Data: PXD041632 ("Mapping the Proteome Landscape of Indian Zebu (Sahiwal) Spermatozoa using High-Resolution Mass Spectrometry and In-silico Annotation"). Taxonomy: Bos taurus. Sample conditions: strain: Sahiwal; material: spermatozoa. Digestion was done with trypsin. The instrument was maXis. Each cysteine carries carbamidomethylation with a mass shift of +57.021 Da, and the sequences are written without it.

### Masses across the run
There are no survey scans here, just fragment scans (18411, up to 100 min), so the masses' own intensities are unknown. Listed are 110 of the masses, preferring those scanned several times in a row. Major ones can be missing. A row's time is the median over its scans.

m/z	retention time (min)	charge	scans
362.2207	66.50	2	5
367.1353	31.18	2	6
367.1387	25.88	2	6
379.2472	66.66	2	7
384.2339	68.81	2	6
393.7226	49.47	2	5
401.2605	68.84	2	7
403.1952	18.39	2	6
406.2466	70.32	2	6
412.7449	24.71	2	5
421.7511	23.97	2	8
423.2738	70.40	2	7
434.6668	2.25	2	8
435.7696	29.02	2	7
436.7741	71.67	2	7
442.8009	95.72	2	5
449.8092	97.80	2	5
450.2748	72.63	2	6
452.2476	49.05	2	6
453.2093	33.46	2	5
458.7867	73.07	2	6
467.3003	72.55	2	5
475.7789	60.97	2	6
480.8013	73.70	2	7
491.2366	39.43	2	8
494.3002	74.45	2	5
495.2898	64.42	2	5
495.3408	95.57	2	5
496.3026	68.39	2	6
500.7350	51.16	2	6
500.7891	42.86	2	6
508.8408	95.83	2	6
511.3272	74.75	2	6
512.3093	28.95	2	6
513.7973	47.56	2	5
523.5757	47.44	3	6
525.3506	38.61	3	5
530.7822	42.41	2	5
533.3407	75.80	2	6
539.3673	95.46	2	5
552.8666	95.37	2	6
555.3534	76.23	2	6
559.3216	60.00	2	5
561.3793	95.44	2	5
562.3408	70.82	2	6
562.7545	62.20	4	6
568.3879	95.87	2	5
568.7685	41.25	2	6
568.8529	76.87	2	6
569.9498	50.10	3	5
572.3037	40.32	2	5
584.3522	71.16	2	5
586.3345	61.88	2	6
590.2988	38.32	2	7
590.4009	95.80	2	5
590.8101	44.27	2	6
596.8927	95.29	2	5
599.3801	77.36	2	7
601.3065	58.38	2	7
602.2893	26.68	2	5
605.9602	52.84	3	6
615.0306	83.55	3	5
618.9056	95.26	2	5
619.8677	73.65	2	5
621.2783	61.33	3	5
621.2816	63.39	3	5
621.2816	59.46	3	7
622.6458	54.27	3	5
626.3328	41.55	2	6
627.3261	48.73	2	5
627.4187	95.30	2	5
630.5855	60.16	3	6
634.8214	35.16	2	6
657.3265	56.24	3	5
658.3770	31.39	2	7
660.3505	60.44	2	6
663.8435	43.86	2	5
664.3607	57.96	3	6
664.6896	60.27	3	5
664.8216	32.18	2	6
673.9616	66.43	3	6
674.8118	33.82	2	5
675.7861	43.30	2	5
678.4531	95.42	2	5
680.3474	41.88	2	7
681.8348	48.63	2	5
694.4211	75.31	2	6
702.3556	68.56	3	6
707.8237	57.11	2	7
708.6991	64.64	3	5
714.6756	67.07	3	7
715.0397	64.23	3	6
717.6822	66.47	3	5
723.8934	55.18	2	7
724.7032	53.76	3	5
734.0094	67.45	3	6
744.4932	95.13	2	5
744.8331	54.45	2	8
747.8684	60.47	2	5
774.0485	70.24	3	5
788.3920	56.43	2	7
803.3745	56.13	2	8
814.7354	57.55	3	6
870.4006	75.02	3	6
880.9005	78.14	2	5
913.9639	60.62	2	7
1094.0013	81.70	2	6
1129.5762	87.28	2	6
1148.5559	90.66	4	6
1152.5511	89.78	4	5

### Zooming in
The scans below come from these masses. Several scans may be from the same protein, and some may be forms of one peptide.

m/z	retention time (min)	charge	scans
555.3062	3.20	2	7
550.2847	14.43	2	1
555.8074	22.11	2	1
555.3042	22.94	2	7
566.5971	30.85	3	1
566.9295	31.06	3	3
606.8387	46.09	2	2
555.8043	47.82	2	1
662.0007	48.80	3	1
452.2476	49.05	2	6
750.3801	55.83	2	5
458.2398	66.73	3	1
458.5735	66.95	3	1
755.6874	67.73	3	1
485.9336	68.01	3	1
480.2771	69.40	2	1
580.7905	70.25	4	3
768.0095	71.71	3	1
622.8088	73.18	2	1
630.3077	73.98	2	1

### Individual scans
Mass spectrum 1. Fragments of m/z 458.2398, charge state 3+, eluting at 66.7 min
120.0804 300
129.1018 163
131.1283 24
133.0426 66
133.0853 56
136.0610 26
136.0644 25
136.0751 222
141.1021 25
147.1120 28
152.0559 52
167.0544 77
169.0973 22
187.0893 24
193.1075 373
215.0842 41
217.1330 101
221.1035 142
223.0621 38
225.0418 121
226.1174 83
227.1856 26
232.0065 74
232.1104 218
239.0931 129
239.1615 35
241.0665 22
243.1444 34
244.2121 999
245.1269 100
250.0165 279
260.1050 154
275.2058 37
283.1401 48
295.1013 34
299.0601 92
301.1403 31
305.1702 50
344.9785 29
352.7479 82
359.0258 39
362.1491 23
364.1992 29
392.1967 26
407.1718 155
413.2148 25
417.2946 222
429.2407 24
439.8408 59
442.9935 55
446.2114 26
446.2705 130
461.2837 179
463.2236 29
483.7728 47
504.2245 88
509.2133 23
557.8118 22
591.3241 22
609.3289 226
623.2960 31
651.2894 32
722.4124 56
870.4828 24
Ions assigned: 120.0804 (imm(F)); 129.1018 (y1-H2O); 133.0426 (a1); 136.0751 (imm(Y)); 147.1120 (y1); 232.1104 (a2); 260.1050 (b2); 275.2058 (y2); 305.1702 (y5++); 392.1967 (int FPF); 407.1718 (b3); 429.2407 (y4-NH3); 446.2705 (y4); 463.2236 (int YGNK); 483.7728 (y8++); 504.2245 (b4); 609.3289 (y5); 623.2960 (a5); 651.2894 (b5); 722.4124 (y6)
Top candidate: CVFPFIYGNKK
Probability correct: 0.99
Not ruled out: none found
Protein: Seminal plasma protein A3 (P04557)

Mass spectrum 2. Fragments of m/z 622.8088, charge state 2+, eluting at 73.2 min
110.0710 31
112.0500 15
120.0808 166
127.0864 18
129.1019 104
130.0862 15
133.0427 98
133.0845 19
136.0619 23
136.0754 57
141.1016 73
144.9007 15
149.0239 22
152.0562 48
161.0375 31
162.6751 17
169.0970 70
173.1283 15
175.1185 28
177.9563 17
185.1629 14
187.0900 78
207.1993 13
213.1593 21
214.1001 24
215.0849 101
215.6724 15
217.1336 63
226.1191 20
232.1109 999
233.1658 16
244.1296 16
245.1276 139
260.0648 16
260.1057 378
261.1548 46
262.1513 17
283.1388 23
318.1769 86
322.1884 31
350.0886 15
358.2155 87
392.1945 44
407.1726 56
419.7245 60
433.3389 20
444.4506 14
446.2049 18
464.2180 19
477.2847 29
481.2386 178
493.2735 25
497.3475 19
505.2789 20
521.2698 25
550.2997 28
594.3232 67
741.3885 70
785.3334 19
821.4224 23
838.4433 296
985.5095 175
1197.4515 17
Against scan 1, the neutral mass is about 128.09 Da lighter. The peaks in common include scan 1's b2 and b3. Moved by the same mass, divided by the ion's charge: that scan's y4 to 318.1769 (y3 here), y5 to 481.2386 (y4 here), y6 to 594.3232 (y5 here), y8++ to 419.7245 (y7++ here).
Ions assigned: 120.0808 (imm(F)); 129.1019 (y1-H2O); 130.0862 (y1-NH3); 133.0427 (a1); 136.0754 (imm(Y)); 217.1336 (int FP-CO); 232.1109 (a2); 244.1296 (y2-NH3); 245.1276 (int FP); 260.1057 (b2); 261.1548 (y2); 318.1769 (y3); 392.1945 (int FPF); 407.1726 (b3); 419.7245 (y7++); 481.2386 (y4); 505.2789 (int FPFI); 521.2698 (int PFIY); 594.3232 (y5); 741.3885 (y6); 821.4224 (y7-NH3); 838.4433 (y7); 985.5095 (y8)
Top candidate: CVFPFIYGNK
Probability correct: 0.99
Not ruled out: none found
Protein: Seminal plasma protein A3 (P04557)

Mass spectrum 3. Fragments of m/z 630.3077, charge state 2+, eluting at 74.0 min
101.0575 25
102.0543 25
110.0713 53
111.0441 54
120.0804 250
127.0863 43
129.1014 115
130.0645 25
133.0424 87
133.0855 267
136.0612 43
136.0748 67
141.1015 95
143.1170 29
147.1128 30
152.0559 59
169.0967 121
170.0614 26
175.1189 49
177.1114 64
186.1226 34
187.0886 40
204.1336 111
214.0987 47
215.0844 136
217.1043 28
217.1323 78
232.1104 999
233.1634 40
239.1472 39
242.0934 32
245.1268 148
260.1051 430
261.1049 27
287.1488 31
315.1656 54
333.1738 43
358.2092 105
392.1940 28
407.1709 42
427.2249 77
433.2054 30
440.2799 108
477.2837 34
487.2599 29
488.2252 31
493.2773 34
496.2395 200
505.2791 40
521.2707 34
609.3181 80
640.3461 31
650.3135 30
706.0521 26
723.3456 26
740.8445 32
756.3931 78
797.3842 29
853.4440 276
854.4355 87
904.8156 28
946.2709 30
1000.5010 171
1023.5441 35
Ions assigned: 102.0543 (imm(E)); 120.0804 (imm(F)); 129.1014 (y1-H2O); 133.0424 (a1); 136.0748 (imm(Y)); 147.1128 (y1); 186.1226 (y2-H2O); 204.1336 (y2); 217.1323 (int FP-CO); 232.1104 (a2); 242.0934 (b2-H2O); 245.1268 (int FP); 260.1051 (b2); 315.1656 (y3-H2O); 333.1738 (y3); 358.2092 (int PFI); 392.1940 (int FPF); 407.1709 (b3); 427.2249 (y7++); 496.2395 (y4); 505.2791 (int FPFI); 521.2707 (int PFIY); 609.3181 (y5); 650.3135 (int PFIYE); 756.3931 (y6); 853.4440 (y7); 1000.5010 (y8)
Top candidate: CVFPFIYEGK
Probability correct: 0.99
Not ruled out: none found
Protein: Seminal plasma protein A3 (P04557)

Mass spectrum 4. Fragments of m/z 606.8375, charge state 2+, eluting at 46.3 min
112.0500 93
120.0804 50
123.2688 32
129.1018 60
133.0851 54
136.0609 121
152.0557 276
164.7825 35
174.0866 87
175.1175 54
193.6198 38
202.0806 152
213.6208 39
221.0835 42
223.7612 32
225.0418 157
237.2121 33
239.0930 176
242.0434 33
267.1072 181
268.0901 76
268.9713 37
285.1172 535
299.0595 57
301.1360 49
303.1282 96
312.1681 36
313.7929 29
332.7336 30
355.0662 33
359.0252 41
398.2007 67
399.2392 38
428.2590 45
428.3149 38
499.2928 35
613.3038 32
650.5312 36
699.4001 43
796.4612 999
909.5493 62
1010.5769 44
Ions assigned: 174.0866 (a2); 175.1175 (y1); 202.0806 (b2); 285.1172 (b3-H2O); 303.1282 (b3); 312.1681 (y3-NH3); 398.2007 (b4-H2O); 428.2590 (y4); 499.2928 (y5); 699.4001 (y7); 796.4612 (y8); 909.5493 (y9)
Top candidate: NSTIPSIAVGPR isolated at M+1
Probability correct: 0.99
Not ruled out: none found
Protein: IQ domain-containing protein N (IQCN, A0AAA9U265)

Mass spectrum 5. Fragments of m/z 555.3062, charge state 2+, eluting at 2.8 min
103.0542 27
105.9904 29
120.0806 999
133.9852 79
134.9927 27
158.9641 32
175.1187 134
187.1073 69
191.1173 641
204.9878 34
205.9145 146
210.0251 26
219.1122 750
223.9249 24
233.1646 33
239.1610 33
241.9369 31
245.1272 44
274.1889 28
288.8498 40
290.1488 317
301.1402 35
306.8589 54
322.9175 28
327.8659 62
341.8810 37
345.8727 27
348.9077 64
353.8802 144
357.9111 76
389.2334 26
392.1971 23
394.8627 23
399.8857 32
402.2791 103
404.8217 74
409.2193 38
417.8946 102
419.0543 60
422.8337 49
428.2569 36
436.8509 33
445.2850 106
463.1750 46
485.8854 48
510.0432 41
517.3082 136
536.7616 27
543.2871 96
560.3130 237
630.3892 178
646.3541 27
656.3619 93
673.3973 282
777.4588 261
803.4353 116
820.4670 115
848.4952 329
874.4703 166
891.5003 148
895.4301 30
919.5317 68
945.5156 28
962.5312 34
Ions assigned: no assignments
Top candidate: unidentified

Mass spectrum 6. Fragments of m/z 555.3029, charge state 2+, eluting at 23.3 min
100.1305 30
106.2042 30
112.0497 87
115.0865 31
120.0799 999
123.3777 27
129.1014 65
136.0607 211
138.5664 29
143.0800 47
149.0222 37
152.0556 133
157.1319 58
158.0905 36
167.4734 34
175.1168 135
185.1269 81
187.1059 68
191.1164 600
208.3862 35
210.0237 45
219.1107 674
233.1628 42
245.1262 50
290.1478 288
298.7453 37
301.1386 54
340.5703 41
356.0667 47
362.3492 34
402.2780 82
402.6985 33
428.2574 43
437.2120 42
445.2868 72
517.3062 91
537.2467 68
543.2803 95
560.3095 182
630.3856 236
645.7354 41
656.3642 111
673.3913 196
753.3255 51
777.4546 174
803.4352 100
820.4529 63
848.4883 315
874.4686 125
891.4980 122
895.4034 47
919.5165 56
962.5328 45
Ions assigned: no assignments
Top candidate: no peptide assigned

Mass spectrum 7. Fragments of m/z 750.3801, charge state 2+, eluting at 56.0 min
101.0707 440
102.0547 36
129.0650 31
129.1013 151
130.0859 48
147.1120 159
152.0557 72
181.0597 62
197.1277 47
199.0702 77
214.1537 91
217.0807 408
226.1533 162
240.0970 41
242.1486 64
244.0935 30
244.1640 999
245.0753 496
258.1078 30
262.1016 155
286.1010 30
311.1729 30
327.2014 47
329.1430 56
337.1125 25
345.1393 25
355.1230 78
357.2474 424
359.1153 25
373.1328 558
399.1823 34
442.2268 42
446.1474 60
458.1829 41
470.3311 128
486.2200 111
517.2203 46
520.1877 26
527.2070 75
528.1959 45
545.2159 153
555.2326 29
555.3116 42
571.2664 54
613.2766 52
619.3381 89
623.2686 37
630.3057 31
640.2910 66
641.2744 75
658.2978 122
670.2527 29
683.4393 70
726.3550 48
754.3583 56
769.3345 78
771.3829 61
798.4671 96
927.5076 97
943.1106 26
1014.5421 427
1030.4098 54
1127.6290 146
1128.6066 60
Ions assigned: 101.0707 (imm(Q)); 102.0547 (imm(E)); 129.1013 (y1-H2O); 130.0859 (y1-NH3); 147.1120 (y1); 214.1537 (int QL-CO); 217.0807 (a2); 226.1533 (y2-H2O); 240.0970 (int EQ-H2O); 242.1486 (int QL); 244.1640 (y2); 245.0753 (b2); 258.1078 (int EQ); 327.2014 (int NVI); 329.1430 (int DNV); 345.1393 (a3); 355.1230 (b3-H2O); 357.2474 (y3); 359.1153 (int EDN); 373.1328 (b3); 442.2268 (int DNVI); 446.1474 (int SEDN); 458.1829 (int EDNV); 470.3311 (y4); 486.2200 (b4); 555.2326 (b5-H2O); 555.3116 (y10-H2O++); 619.3381 (y11-H2O++); 683.4393 (y6); 798.4671 (y7); 927.5076 (y8); 1014.5421 (y9); 1127.6290 (y10)
Top candidate: DEQLSEDNVILPK
Probability correct: 0.99
Not ruled out: none found
Protein: Seminal plasma protein A3 (P04557)

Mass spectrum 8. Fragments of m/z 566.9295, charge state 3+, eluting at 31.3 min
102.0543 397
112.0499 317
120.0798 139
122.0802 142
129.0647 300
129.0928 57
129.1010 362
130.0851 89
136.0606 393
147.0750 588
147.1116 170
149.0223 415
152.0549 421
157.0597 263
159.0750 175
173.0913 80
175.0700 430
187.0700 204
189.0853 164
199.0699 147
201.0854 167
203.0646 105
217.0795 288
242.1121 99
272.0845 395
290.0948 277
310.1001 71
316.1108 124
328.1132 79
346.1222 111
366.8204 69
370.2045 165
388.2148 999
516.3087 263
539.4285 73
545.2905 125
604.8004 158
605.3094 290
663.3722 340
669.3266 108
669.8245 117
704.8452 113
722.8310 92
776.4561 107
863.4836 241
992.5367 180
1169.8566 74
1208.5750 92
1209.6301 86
Ions assigned: 102.0543 (imm(E)); 120.0798 (imm(F)); 129.1010 (y1-H2O); 130.0851 (y1-NH3); 147.0750 (a2); 147.1116 (y1); 157.0597 (b2-H2O); 159.0750 (int DA-CO); 173.0913 (int AE-CO); 175.0700 (b2); 187.0700 (int DA); 189.0853 (int ES-CO); 199.0699 (int ES-H2O); 201.0854 (int AE); 203.0646 (int SD); 217.0795 (int ES); 242.1121 (int PGS); 272.0845 (b3-H2O); 290.0948 (b3); 316.1108 (int DAE); 328.1132 (int ESE-H2O); 346.1222 (int ESE); 370.2045 (y4-H2O); 388.2148 (y4); 516.3087 (y5); 604.8004 (y11++); 663.3722 (y6); 669.3266 (y12++); 669.8245 (y12++ iso1); 704.8452 (y13++); 776.4561 (y7); 863.4836 (y8); 992.5367 (y9)
Top candidate: SSDAESEESLFKPGSK isolated at M+1
Probability correct: 0.99
Not ruled out: none found
Protein: Cylicin-1 (CYLC1, P35662)

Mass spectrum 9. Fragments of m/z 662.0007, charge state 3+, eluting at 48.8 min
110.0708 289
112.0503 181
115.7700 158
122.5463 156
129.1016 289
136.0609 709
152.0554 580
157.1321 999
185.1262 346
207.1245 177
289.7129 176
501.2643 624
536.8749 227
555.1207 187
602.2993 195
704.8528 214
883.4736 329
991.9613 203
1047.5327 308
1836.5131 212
Ions assigned: 110.0708 (imm(H)); 129.1016 (y1-H2O); 157.1321 (a2); 185.1262 (b2); 501.2643 (y4); 704.8528 (y12++); 883.4736 (y8)
Top candidate: ALTGTMPHQYPALTPEQK isolated at M+1
Probability correct: 0.60
Not ruled out: none found
Protein: Fructose-bisphosphate aldolase (ALDOA, A0ABI0NJ70), if the peptide is right

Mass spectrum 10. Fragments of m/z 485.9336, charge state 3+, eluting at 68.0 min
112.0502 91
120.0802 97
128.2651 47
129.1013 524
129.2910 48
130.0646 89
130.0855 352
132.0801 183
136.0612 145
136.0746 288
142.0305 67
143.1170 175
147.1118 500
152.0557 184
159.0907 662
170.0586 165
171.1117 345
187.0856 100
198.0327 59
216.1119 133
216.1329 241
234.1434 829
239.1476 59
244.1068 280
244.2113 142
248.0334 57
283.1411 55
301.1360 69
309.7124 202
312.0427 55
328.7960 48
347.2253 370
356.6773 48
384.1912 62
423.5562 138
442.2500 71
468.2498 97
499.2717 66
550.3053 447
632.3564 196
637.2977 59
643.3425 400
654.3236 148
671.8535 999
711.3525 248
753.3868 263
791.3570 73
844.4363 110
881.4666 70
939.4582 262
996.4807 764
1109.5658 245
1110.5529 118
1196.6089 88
Ions assigned: 129.1013 (y1-H2O); 130.0855 (y1-NH3); 143.1170 (a2); 147.1118 (y1); 159.0907 (imm(W)); 171.1117 (b2); 216.1119 (int GW-CO); 216.1329 (y2-H2O); 234.1434 (y2); 244.1068 (int GW); 347.2253 (y3); 442.2500 (int WVR); 468.2498 (int VRPD); 499.2717 (int GWVR); 550.3053 (y10++); 632.3564 (y6); 643.3425 (y11++); 671.8535 (y12++); 844.4363 (y8); 1109.5658 (b10)
Top candidate: LGWVRPDLGDLSK
Probability correct: 0.99
Not ruled out: none found
Protein: NADH dehydrogenase [ubiquinone] 1 alpha subcomplex subunit 8 (NDUFA8, P42029)

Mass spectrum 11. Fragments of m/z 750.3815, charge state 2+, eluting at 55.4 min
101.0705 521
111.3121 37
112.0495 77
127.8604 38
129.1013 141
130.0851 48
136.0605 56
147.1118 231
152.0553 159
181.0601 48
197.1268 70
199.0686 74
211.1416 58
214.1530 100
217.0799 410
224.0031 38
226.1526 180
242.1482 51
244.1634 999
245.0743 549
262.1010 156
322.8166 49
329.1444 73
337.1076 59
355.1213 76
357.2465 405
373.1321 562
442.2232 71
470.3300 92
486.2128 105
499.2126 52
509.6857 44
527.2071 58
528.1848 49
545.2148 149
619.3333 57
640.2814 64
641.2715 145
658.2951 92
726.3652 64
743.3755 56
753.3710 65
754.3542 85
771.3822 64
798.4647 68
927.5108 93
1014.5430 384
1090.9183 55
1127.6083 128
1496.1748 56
Same precursor as scan 7. Recurring here: scan 7's b4, y1, y2, y3, y4, y7, y8 and y9.
Ions assigned: 101.0705 (imm(Q)); 129.1013 (y1-H2O); 130.0851 (y1-NH3); 147.1118 (y1); 211.1416 (int LP); 214.1530 (int QL-CO); 217.0799 (a2); 226.1526 (y2-H2O); 242.1482 (int QL); 244.1634 (y2); 245.0743 (b2); 329.1444 (int DNV); 355.1213 (b3-H2O); 357.2465 (y3); 373.1321 (b3); 442.2232 (int DNVI); 470.3300 (y4); 486.2128 (b4); 619.3333 (y11-H2O++); 798.4647 (y7); 927.5108 (y8); 1014.5430 (y9)
Top candidate: DEQLSEDNVILPK
Probability correct: 0.99
Not ruled out: none found
Protein: Seminal plasma protein A3 (P04557)

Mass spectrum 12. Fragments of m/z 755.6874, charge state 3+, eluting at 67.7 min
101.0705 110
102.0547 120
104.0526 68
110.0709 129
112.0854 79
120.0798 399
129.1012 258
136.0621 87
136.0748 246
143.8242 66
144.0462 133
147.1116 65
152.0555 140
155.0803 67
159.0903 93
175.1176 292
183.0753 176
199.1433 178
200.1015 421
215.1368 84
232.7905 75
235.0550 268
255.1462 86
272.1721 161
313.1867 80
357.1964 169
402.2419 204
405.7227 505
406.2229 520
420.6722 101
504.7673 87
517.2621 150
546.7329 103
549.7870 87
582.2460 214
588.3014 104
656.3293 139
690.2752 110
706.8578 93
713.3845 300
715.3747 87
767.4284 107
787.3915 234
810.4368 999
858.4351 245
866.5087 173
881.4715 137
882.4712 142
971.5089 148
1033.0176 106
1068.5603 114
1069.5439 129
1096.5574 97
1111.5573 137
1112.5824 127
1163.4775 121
Ions assigned: 101.0705 (imm(Q)); 102.0547 (imm(E)); 104.0526 (imm(M)); 112.0854 (imm(R-NH3)); 136.0748 (imm(Y)); 175.1176 (y1); 420.6722 (b8-H2O++); 546.7329 (b10++); 582.2460 (b11++); 588.3014 (y5); 787.3915 (y7); 858.4351 (y8); 971.5089 (y9); 1163.4775 (b11)
Top candidate: ADRDESSPYAAMLAAQDVAQR
Probability correct: 0.90
Not ruled out: none found
Protein: Small ribosomal subunit protein uS11 (RPS14, A0A3Q1MCJ7)

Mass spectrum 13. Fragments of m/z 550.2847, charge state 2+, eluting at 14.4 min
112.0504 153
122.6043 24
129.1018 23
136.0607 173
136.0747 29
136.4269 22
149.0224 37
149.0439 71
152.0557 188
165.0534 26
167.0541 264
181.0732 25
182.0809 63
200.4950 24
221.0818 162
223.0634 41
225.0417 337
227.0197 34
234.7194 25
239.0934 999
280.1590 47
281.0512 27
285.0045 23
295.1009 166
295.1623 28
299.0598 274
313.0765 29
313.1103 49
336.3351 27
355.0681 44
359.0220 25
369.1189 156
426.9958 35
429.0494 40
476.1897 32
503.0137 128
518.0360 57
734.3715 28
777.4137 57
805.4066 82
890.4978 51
Ions assigned: 136.0747 (imm(Y)); 182.0809 (y1); 295.1623 (y2); 734.3715 (b5); 805.4066 (b6)
Top candidate: RFWPFALY
Probability correct: 0.90
Not ruled out: none found
Protein: Keratin associated protein 8-1 (KRTAP8-1, F1MTA9) (or a close relative)

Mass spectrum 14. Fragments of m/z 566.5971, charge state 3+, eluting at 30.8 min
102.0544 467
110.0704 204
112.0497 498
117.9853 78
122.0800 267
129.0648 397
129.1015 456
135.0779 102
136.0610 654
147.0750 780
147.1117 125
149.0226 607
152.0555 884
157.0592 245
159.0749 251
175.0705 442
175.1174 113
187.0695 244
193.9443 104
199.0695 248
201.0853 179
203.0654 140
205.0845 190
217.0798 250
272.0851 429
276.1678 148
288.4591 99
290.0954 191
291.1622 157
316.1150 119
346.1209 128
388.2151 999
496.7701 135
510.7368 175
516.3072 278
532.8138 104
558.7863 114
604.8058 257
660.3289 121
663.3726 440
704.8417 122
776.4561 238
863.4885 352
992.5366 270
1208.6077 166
Ions assigned: 102.0544 (imm(E)); 129.1015 (y1-H2O); 147.0750 (a2); 147.1117 (y1); 157.0592 (b2-H2O); 159.0749 (int DA-CO); 175.0705 (b2); 187.0695 (int DA); 199.0695 (int ES-H2O); 201.0853 (int AE); 203.0654 (int SD); 217.0798 (int ES); 272.0851 (b3-H2O); 276.1678 (int FK); 290.0954 (b3); 291.1622 (y3); 346.1209 (int ESE); 388.2151 (y4); 496.7701 (y9++); 516.3072 (y5); 604.8058 (y11++); 660.3289 (y12-H2O++); 663.3726 (y6); 704.8417 (y13++); 776.4561 (y7); 863.4885 (y8); 992.5366 (y9); 1208.6077 (y11)
Top candidate: SSDAESEESLFKPGSK
Probability correct: 0.99
Not ruled out: none found
Protein: Cylicin-1 (CYLC1, P35662)

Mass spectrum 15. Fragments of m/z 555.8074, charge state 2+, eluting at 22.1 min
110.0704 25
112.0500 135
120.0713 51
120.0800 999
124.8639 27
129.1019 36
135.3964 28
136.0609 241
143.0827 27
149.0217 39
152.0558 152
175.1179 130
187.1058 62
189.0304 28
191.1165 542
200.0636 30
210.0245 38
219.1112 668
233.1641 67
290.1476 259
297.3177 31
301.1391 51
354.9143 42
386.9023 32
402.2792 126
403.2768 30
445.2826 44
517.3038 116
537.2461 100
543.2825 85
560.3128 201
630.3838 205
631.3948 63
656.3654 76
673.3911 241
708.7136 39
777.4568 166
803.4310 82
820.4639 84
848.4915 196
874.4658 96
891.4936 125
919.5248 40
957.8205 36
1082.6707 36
Ions assigned: 120.0800 (imm(F)); 175.1179 (y1); 290.1476 (y2); 560.3128 (b5); 673.3911 (b6); 820.4639 (b7)
Top candidate: EFIIGLFDR isolated at M+1
Probability correct: 0.85
Not ruled out: none found
Protein: Dynein axonemal heavy chain 7 (DNAH7, F1N5R7)

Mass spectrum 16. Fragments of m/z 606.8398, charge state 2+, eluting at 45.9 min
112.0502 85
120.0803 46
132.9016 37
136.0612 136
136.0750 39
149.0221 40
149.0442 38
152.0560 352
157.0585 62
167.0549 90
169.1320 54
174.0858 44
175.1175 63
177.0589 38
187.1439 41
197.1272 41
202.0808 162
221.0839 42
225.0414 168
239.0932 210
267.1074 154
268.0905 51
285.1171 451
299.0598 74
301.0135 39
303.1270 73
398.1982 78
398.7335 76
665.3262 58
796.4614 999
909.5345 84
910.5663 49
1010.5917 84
Ions assigned: 174.0858 (a2); 175.1175 (y1); 202.0808 (b2); 285.1171 (b3-H2O); 303.1270 (b3); 398.1982 (b4-H2O); 398.7335 (y8++); 796.4614 (y8); 1010.5917 (y10)
Top candidate: NSTIPSIAVGPR isolated at M+1
Probability correct: 0.75
Not ruled out: none found
Protein: IQ domain-containing protein N (IQCN, A0AAA9U265), if the peptide is right

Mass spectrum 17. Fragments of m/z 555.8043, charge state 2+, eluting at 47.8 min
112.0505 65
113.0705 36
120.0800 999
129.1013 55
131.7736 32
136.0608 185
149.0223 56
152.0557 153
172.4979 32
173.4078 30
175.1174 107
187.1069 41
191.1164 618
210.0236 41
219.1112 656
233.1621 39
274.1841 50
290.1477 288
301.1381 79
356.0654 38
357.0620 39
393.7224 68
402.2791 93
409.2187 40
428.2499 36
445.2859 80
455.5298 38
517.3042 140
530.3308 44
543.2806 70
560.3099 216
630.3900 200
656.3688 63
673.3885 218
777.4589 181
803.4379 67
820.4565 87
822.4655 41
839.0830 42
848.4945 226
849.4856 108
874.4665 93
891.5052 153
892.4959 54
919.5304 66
Ions assigned: 120.0800 (imm(F)); 175.1174 (y1); 290.1477 (y2); 560.3099 (b5); 673.3885 (b6); 820.4565 (b7)
Top candidate: EFIIGLFDR isolated at M+1
Probability correct: 0.50
Not ruled out: none found
Protein: Dynein axonemal heavy chain 7 (DNAH7, F1N5R7), if the peptide is right

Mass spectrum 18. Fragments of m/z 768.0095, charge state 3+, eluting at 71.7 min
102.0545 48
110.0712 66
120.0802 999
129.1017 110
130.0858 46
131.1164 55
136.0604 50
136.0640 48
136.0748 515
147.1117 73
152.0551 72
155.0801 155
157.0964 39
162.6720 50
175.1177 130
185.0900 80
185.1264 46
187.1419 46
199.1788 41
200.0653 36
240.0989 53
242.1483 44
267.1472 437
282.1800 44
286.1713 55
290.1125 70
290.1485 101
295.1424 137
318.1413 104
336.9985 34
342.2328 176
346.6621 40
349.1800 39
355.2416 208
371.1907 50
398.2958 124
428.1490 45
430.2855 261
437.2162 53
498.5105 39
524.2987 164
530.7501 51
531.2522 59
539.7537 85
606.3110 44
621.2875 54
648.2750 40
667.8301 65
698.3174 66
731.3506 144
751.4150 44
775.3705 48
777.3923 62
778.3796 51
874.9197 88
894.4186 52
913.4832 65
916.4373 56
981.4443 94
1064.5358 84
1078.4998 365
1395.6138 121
Ions assigned: no assignments
Top candidate: none found

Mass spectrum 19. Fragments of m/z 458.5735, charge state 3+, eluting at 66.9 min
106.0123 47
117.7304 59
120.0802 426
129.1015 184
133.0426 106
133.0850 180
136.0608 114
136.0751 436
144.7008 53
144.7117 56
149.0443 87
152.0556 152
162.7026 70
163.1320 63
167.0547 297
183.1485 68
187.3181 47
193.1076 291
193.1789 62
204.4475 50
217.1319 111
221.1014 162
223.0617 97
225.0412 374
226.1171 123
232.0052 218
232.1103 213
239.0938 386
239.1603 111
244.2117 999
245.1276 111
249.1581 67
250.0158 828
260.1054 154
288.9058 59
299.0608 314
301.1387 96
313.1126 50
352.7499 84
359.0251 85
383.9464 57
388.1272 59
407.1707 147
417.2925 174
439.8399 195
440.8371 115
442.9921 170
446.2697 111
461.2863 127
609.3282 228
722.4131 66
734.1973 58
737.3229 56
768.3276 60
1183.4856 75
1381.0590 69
Ions assigned: 120.0802 (imm(F)); 129.1015 (y1-H2O); 133.0426 (a1); 136.0751 (imm(Y)); 232.1103 (a2); 260.1054 (b2); 407.1707 (b3); 446.2697 (y4); 609.3282 (y5); 722.4131 (y6)
Top candidate: CVFPFIYGNKK isolated at M+1
Probability correct: 0.85
Not ruled out: none found
Protein: Seminal plasma protein A3 (P04557)

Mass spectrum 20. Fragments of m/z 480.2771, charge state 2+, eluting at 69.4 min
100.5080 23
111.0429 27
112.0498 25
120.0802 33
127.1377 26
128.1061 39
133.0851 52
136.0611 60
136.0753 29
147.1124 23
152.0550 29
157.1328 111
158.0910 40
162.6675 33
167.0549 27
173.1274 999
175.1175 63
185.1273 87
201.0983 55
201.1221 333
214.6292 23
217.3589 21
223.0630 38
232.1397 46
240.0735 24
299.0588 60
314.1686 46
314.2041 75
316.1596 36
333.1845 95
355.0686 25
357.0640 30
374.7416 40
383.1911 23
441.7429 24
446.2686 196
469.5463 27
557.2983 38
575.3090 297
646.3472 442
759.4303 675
Ions assigned: 157.1328 (int LA-CO); 158.0910 (y1-NH3); 173.1274 (a2); 175.1175 (y1); 185.1273 (int LA); 201.1221 (b2); 232.1397 (y2); 314.1686 (int LAE); 314.2041 (b3); 316.1596 (y3-NH3); 333.1845 (y3); 446.2686 (y4); 557.2983 (y5-H2O); 575.3090 (y5); 646.3472 (y6); 759.4303 (y7)
Top candidate: SILAELTGR
Probability correct: 0.99
Not ruled out: none found
Protein: Pyruvate dehydrogenase E1 component subunit alpha (PDHA2, Q2T9Y3)

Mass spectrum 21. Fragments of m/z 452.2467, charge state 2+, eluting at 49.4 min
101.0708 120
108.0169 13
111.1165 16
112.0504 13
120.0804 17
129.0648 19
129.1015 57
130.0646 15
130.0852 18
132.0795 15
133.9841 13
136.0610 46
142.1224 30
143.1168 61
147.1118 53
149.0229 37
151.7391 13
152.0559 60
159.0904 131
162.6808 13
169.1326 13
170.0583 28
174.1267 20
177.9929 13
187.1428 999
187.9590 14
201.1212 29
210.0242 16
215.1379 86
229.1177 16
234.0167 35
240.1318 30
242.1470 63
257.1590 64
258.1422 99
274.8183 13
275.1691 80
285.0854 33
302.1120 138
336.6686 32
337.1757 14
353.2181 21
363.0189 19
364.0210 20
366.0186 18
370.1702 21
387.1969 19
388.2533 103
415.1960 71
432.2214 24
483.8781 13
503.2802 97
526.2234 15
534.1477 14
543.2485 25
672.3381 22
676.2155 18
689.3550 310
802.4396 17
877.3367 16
Ions assigned: 101.0708 (imm(Q)); 129.1015 (y1-H2O); 130.0852 (y1-NH3); 147.1118 (y1); 159.0904 (imm(W)); 187.1428 (a2); 201.1212 (int DI-CO); 215.1379 (b2); 229.1177 (int DI); 242.1470 (int IQ); 257.1590 (y2-H2O); 258.1422 (y2-NH3); 275.1691 (y2); 302.1120 (int WD); 336.6686 (y5-NH3++); 388.2533 (y3); 415.1960 (int LWD); 503.2802 (y4); 543.2485 (int WDIQ); 689.3550 (y5); 802.4396 (y6)
Top candidate: TLWDIQK
Probability correct: 0.99
Not ruled out: none found
Protein: L-lactate dehydrogenase A-like 6B (LDHAL6B, Q3T056)

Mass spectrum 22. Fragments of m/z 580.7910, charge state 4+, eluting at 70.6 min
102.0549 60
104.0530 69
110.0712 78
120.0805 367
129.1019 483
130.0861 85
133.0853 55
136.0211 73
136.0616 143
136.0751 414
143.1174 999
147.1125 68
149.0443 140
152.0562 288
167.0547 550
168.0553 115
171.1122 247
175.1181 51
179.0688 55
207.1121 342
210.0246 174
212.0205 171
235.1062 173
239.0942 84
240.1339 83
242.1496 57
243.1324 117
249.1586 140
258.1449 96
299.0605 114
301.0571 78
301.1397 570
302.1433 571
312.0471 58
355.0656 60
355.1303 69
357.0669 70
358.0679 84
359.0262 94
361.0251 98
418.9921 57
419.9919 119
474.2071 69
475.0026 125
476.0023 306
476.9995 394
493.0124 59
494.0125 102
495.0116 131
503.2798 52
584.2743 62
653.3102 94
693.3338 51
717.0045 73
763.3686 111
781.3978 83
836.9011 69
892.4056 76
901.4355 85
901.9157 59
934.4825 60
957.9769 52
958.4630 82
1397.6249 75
Ions assigned: no assignments
Top candidate: unassigned

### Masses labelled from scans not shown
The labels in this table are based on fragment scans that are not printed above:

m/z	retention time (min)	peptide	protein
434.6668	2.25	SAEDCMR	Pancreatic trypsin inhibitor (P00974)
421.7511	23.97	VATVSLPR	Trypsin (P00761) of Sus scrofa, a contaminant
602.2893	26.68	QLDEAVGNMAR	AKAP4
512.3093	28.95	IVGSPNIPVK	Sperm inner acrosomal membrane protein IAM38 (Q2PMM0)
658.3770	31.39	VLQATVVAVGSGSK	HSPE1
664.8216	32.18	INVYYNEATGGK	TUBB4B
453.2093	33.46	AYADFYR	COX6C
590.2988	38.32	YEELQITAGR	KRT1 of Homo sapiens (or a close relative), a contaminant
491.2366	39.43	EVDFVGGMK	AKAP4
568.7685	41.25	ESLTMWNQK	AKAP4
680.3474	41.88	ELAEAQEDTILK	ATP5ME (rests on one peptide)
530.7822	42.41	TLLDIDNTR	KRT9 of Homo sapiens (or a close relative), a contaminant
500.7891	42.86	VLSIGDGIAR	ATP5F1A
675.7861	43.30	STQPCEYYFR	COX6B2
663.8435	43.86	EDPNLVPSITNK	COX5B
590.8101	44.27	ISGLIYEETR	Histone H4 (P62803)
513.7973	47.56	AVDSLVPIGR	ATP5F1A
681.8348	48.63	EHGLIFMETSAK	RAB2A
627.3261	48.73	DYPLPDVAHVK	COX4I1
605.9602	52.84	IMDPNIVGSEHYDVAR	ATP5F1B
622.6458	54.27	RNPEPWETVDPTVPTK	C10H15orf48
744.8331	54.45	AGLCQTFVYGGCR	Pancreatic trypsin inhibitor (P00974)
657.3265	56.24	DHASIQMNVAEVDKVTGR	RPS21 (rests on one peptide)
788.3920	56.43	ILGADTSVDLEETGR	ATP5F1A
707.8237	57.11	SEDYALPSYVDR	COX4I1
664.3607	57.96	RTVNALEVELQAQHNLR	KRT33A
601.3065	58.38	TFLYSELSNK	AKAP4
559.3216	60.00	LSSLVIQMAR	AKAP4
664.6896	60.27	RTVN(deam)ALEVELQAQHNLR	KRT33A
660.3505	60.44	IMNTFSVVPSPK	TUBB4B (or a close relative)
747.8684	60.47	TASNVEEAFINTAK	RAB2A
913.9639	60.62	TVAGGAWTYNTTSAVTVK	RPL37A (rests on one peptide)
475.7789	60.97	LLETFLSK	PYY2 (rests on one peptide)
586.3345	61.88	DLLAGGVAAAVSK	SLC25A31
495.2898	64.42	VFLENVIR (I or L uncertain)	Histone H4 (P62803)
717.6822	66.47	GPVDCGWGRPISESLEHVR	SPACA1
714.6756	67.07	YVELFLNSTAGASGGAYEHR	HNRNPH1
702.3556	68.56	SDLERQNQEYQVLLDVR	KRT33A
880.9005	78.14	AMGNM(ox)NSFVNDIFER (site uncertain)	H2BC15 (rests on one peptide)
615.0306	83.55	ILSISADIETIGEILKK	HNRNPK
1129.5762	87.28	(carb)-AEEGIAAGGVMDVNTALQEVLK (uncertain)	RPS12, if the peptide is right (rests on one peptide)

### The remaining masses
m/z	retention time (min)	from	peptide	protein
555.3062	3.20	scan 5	unknown	-
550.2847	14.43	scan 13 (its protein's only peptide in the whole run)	RFWPFALY	KRTAP8-1 (or a close relative) (rests on one peptide)
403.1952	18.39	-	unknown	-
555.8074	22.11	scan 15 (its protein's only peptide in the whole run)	EFIIGLFDR isolated at M+1	DNAH7 (rests on one peptide)
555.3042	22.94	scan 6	unknown	-
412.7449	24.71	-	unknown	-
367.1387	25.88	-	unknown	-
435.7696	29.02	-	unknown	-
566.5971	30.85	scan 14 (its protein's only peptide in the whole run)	SSDAESEESLFKPGSK	CYLC1 (rests on one peptide)
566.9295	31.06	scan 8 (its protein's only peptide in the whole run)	SSDAESEESLFKPGSK isolated at M+1	CYLC1 (rests on one peptide)
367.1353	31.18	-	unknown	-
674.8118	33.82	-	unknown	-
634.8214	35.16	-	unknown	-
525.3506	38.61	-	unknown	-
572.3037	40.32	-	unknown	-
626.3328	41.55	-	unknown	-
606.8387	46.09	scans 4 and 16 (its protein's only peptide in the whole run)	NSTIPSIAVGPR isolated at M+1	IQCN (rests on one peptide)
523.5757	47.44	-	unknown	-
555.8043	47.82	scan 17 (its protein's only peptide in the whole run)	EFIIGLFDR isolated at M+1 (only a guess)	DNAH7, if the peptide is right (rests on one peptide)
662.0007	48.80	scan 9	ALTGTMPHQYPALTPEQK isolated at M+1 (uncertain)	ALDOA, if the peptide is right
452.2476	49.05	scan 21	TLWDIQK	LDHAL6B
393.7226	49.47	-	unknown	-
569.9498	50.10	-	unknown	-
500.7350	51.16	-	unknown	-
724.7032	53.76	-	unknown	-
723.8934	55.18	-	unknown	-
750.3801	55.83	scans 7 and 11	DEQLSEDNVILPK	Seminal plasma protein A3 (P04557)
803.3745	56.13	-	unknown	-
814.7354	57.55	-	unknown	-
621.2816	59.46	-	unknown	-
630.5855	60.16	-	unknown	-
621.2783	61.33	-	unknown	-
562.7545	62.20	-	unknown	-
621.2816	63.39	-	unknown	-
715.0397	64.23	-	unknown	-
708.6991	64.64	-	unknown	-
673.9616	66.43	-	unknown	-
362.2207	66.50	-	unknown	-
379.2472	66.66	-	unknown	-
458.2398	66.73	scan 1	CVFPFIYGNKK	Seminal plasma protein A3 (P04557)
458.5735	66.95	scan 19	CVFPFIYGNKK isolated at M+1	Seminal plasma protein A3 (P04557)
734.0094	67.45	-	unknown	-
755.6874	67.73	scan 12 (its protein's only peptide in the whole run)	ADRDESSPYAAMLAAQDVAQR	RPS14 (rests on one peptide)
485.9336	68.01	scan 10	LGWVRPDLGDLSK	NDUFA8
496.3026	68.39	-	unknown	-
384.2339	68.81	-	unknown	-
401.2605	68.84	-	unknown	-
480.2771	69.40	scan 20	SILAELTGR	PDHA2
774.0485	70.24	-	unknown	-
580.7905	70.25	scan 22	unknown	-
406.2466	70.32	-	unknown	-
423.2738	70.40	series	probably an ethoxylated polymer, in a series 44.026 Da apart in neutral mass	-
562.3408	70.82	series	probably an ethoxylated polymer, in a series 44.026 Da apart in neutral mass	-
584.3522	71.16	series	probably an ethoxylated polymer, in a series 44.026 Da apart in neutral mass	-
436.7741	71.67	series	probably an ethoxylated polymer, in a series 44.026 Da apart in neutral mass	-
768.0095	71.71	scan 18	unknown	-
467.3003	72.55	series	probably an ethoxylated polymer, in a series 44.026 Da apart in neutral mass	-
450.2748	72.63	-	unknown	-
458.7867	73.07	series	probably an ethoxylated polymer, in a series 44.026 Da apart in neutral mass	-
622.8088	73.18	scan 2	CVFPFIYGNK	Seminal plasma protein A3 (P04557)
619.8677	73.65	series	probably an ethoxylated polymer, in a series 44.026 Da apart in neutral mass	-
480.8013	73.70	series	probably an ethoxylated polymer, in a series 44.026 Da apart in neutral mass	-
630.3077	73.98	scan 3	CVFPFIYEGK	Seminal plasma protein A3 (P04557)
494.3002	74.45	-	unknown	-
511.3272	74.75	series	probably an ethoxylated polymer, in a series 44.026 Da apart in neutral mass	-
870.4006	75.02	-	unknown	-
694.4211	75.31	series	probably an ethoxylated polymer, in a series 44.026 Da apart in neutral mass	-
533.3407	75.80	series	probably an ethoxylated polymer, in a series 44.026 Da apart in neutral mass	-
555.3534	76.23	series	probably an ethoxylated polymer, in a series 44.026 Da apart in neutral mass	-
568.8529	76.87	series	probably an ethoxylated polymer, in a series 44.026 Da apart in neutral mass	-
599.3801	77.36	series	probably an ethoxylated polymer, in a series 44.026 Da apart in neutral mass	-
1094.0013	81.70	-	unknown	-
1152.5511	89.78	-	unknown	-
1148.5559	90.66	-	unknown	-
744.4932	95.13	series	probably an ethoxylated polymer, in a series 44.026 Da apart in neutral mass	-
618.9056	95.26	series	probably an ethoxylated polymer, in a series 44.026 Da apart in neutral mass	-
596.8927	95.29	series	probably an ethoxylated polymer, in a series 44.026 Da apart in neutral mass	-
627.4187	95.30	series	probably an ethoxylated polymer, in a series 44.026 Da apart in neutral mass	-
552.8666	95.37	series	probably an ethoxylated polymer, in a series 44.026 Da apart in neutral mass	-
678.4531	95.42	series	probably an ethoxylated polymer, in a series 44.026 Da apart in neutral mass	-
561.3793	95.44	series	probably an ethoxylated polymer, in a series 44.026 Da apart in neutral mass	-
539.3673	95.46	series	probably an ethoxylated polymer, in a series 44.026 Da apart in neutral mass	-
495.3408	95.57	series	probably an ethoxylated polymer, in a series 44.026 Da apart in neutral mass	-
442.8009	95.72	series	probably an ethoxylated polymer, in a series 44.026 Da apart in neutral mass	-
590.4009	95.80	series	probably an ethoxylated polymer, in a series 44.026 Da apart in neutral mass	-
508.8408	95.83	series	probably an ethoxylated polymer, in a series 44.026 Da apart in neutral mass	-
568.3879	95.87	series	probably an ethoxylated polymer, in a series 44.026 Da apart in neutral mass	-
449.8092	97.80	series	probably an ethoxylated polymer, in a series 44.026 Da apart in neutral mass	-

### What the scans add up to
- Scans 1, 2, 3, 7, 11 and 19: 4 peptides of Seminal plasma protein A3 (P04557). These scans cover residues 26-38, 54-64 and 99-108 of its 140 residues.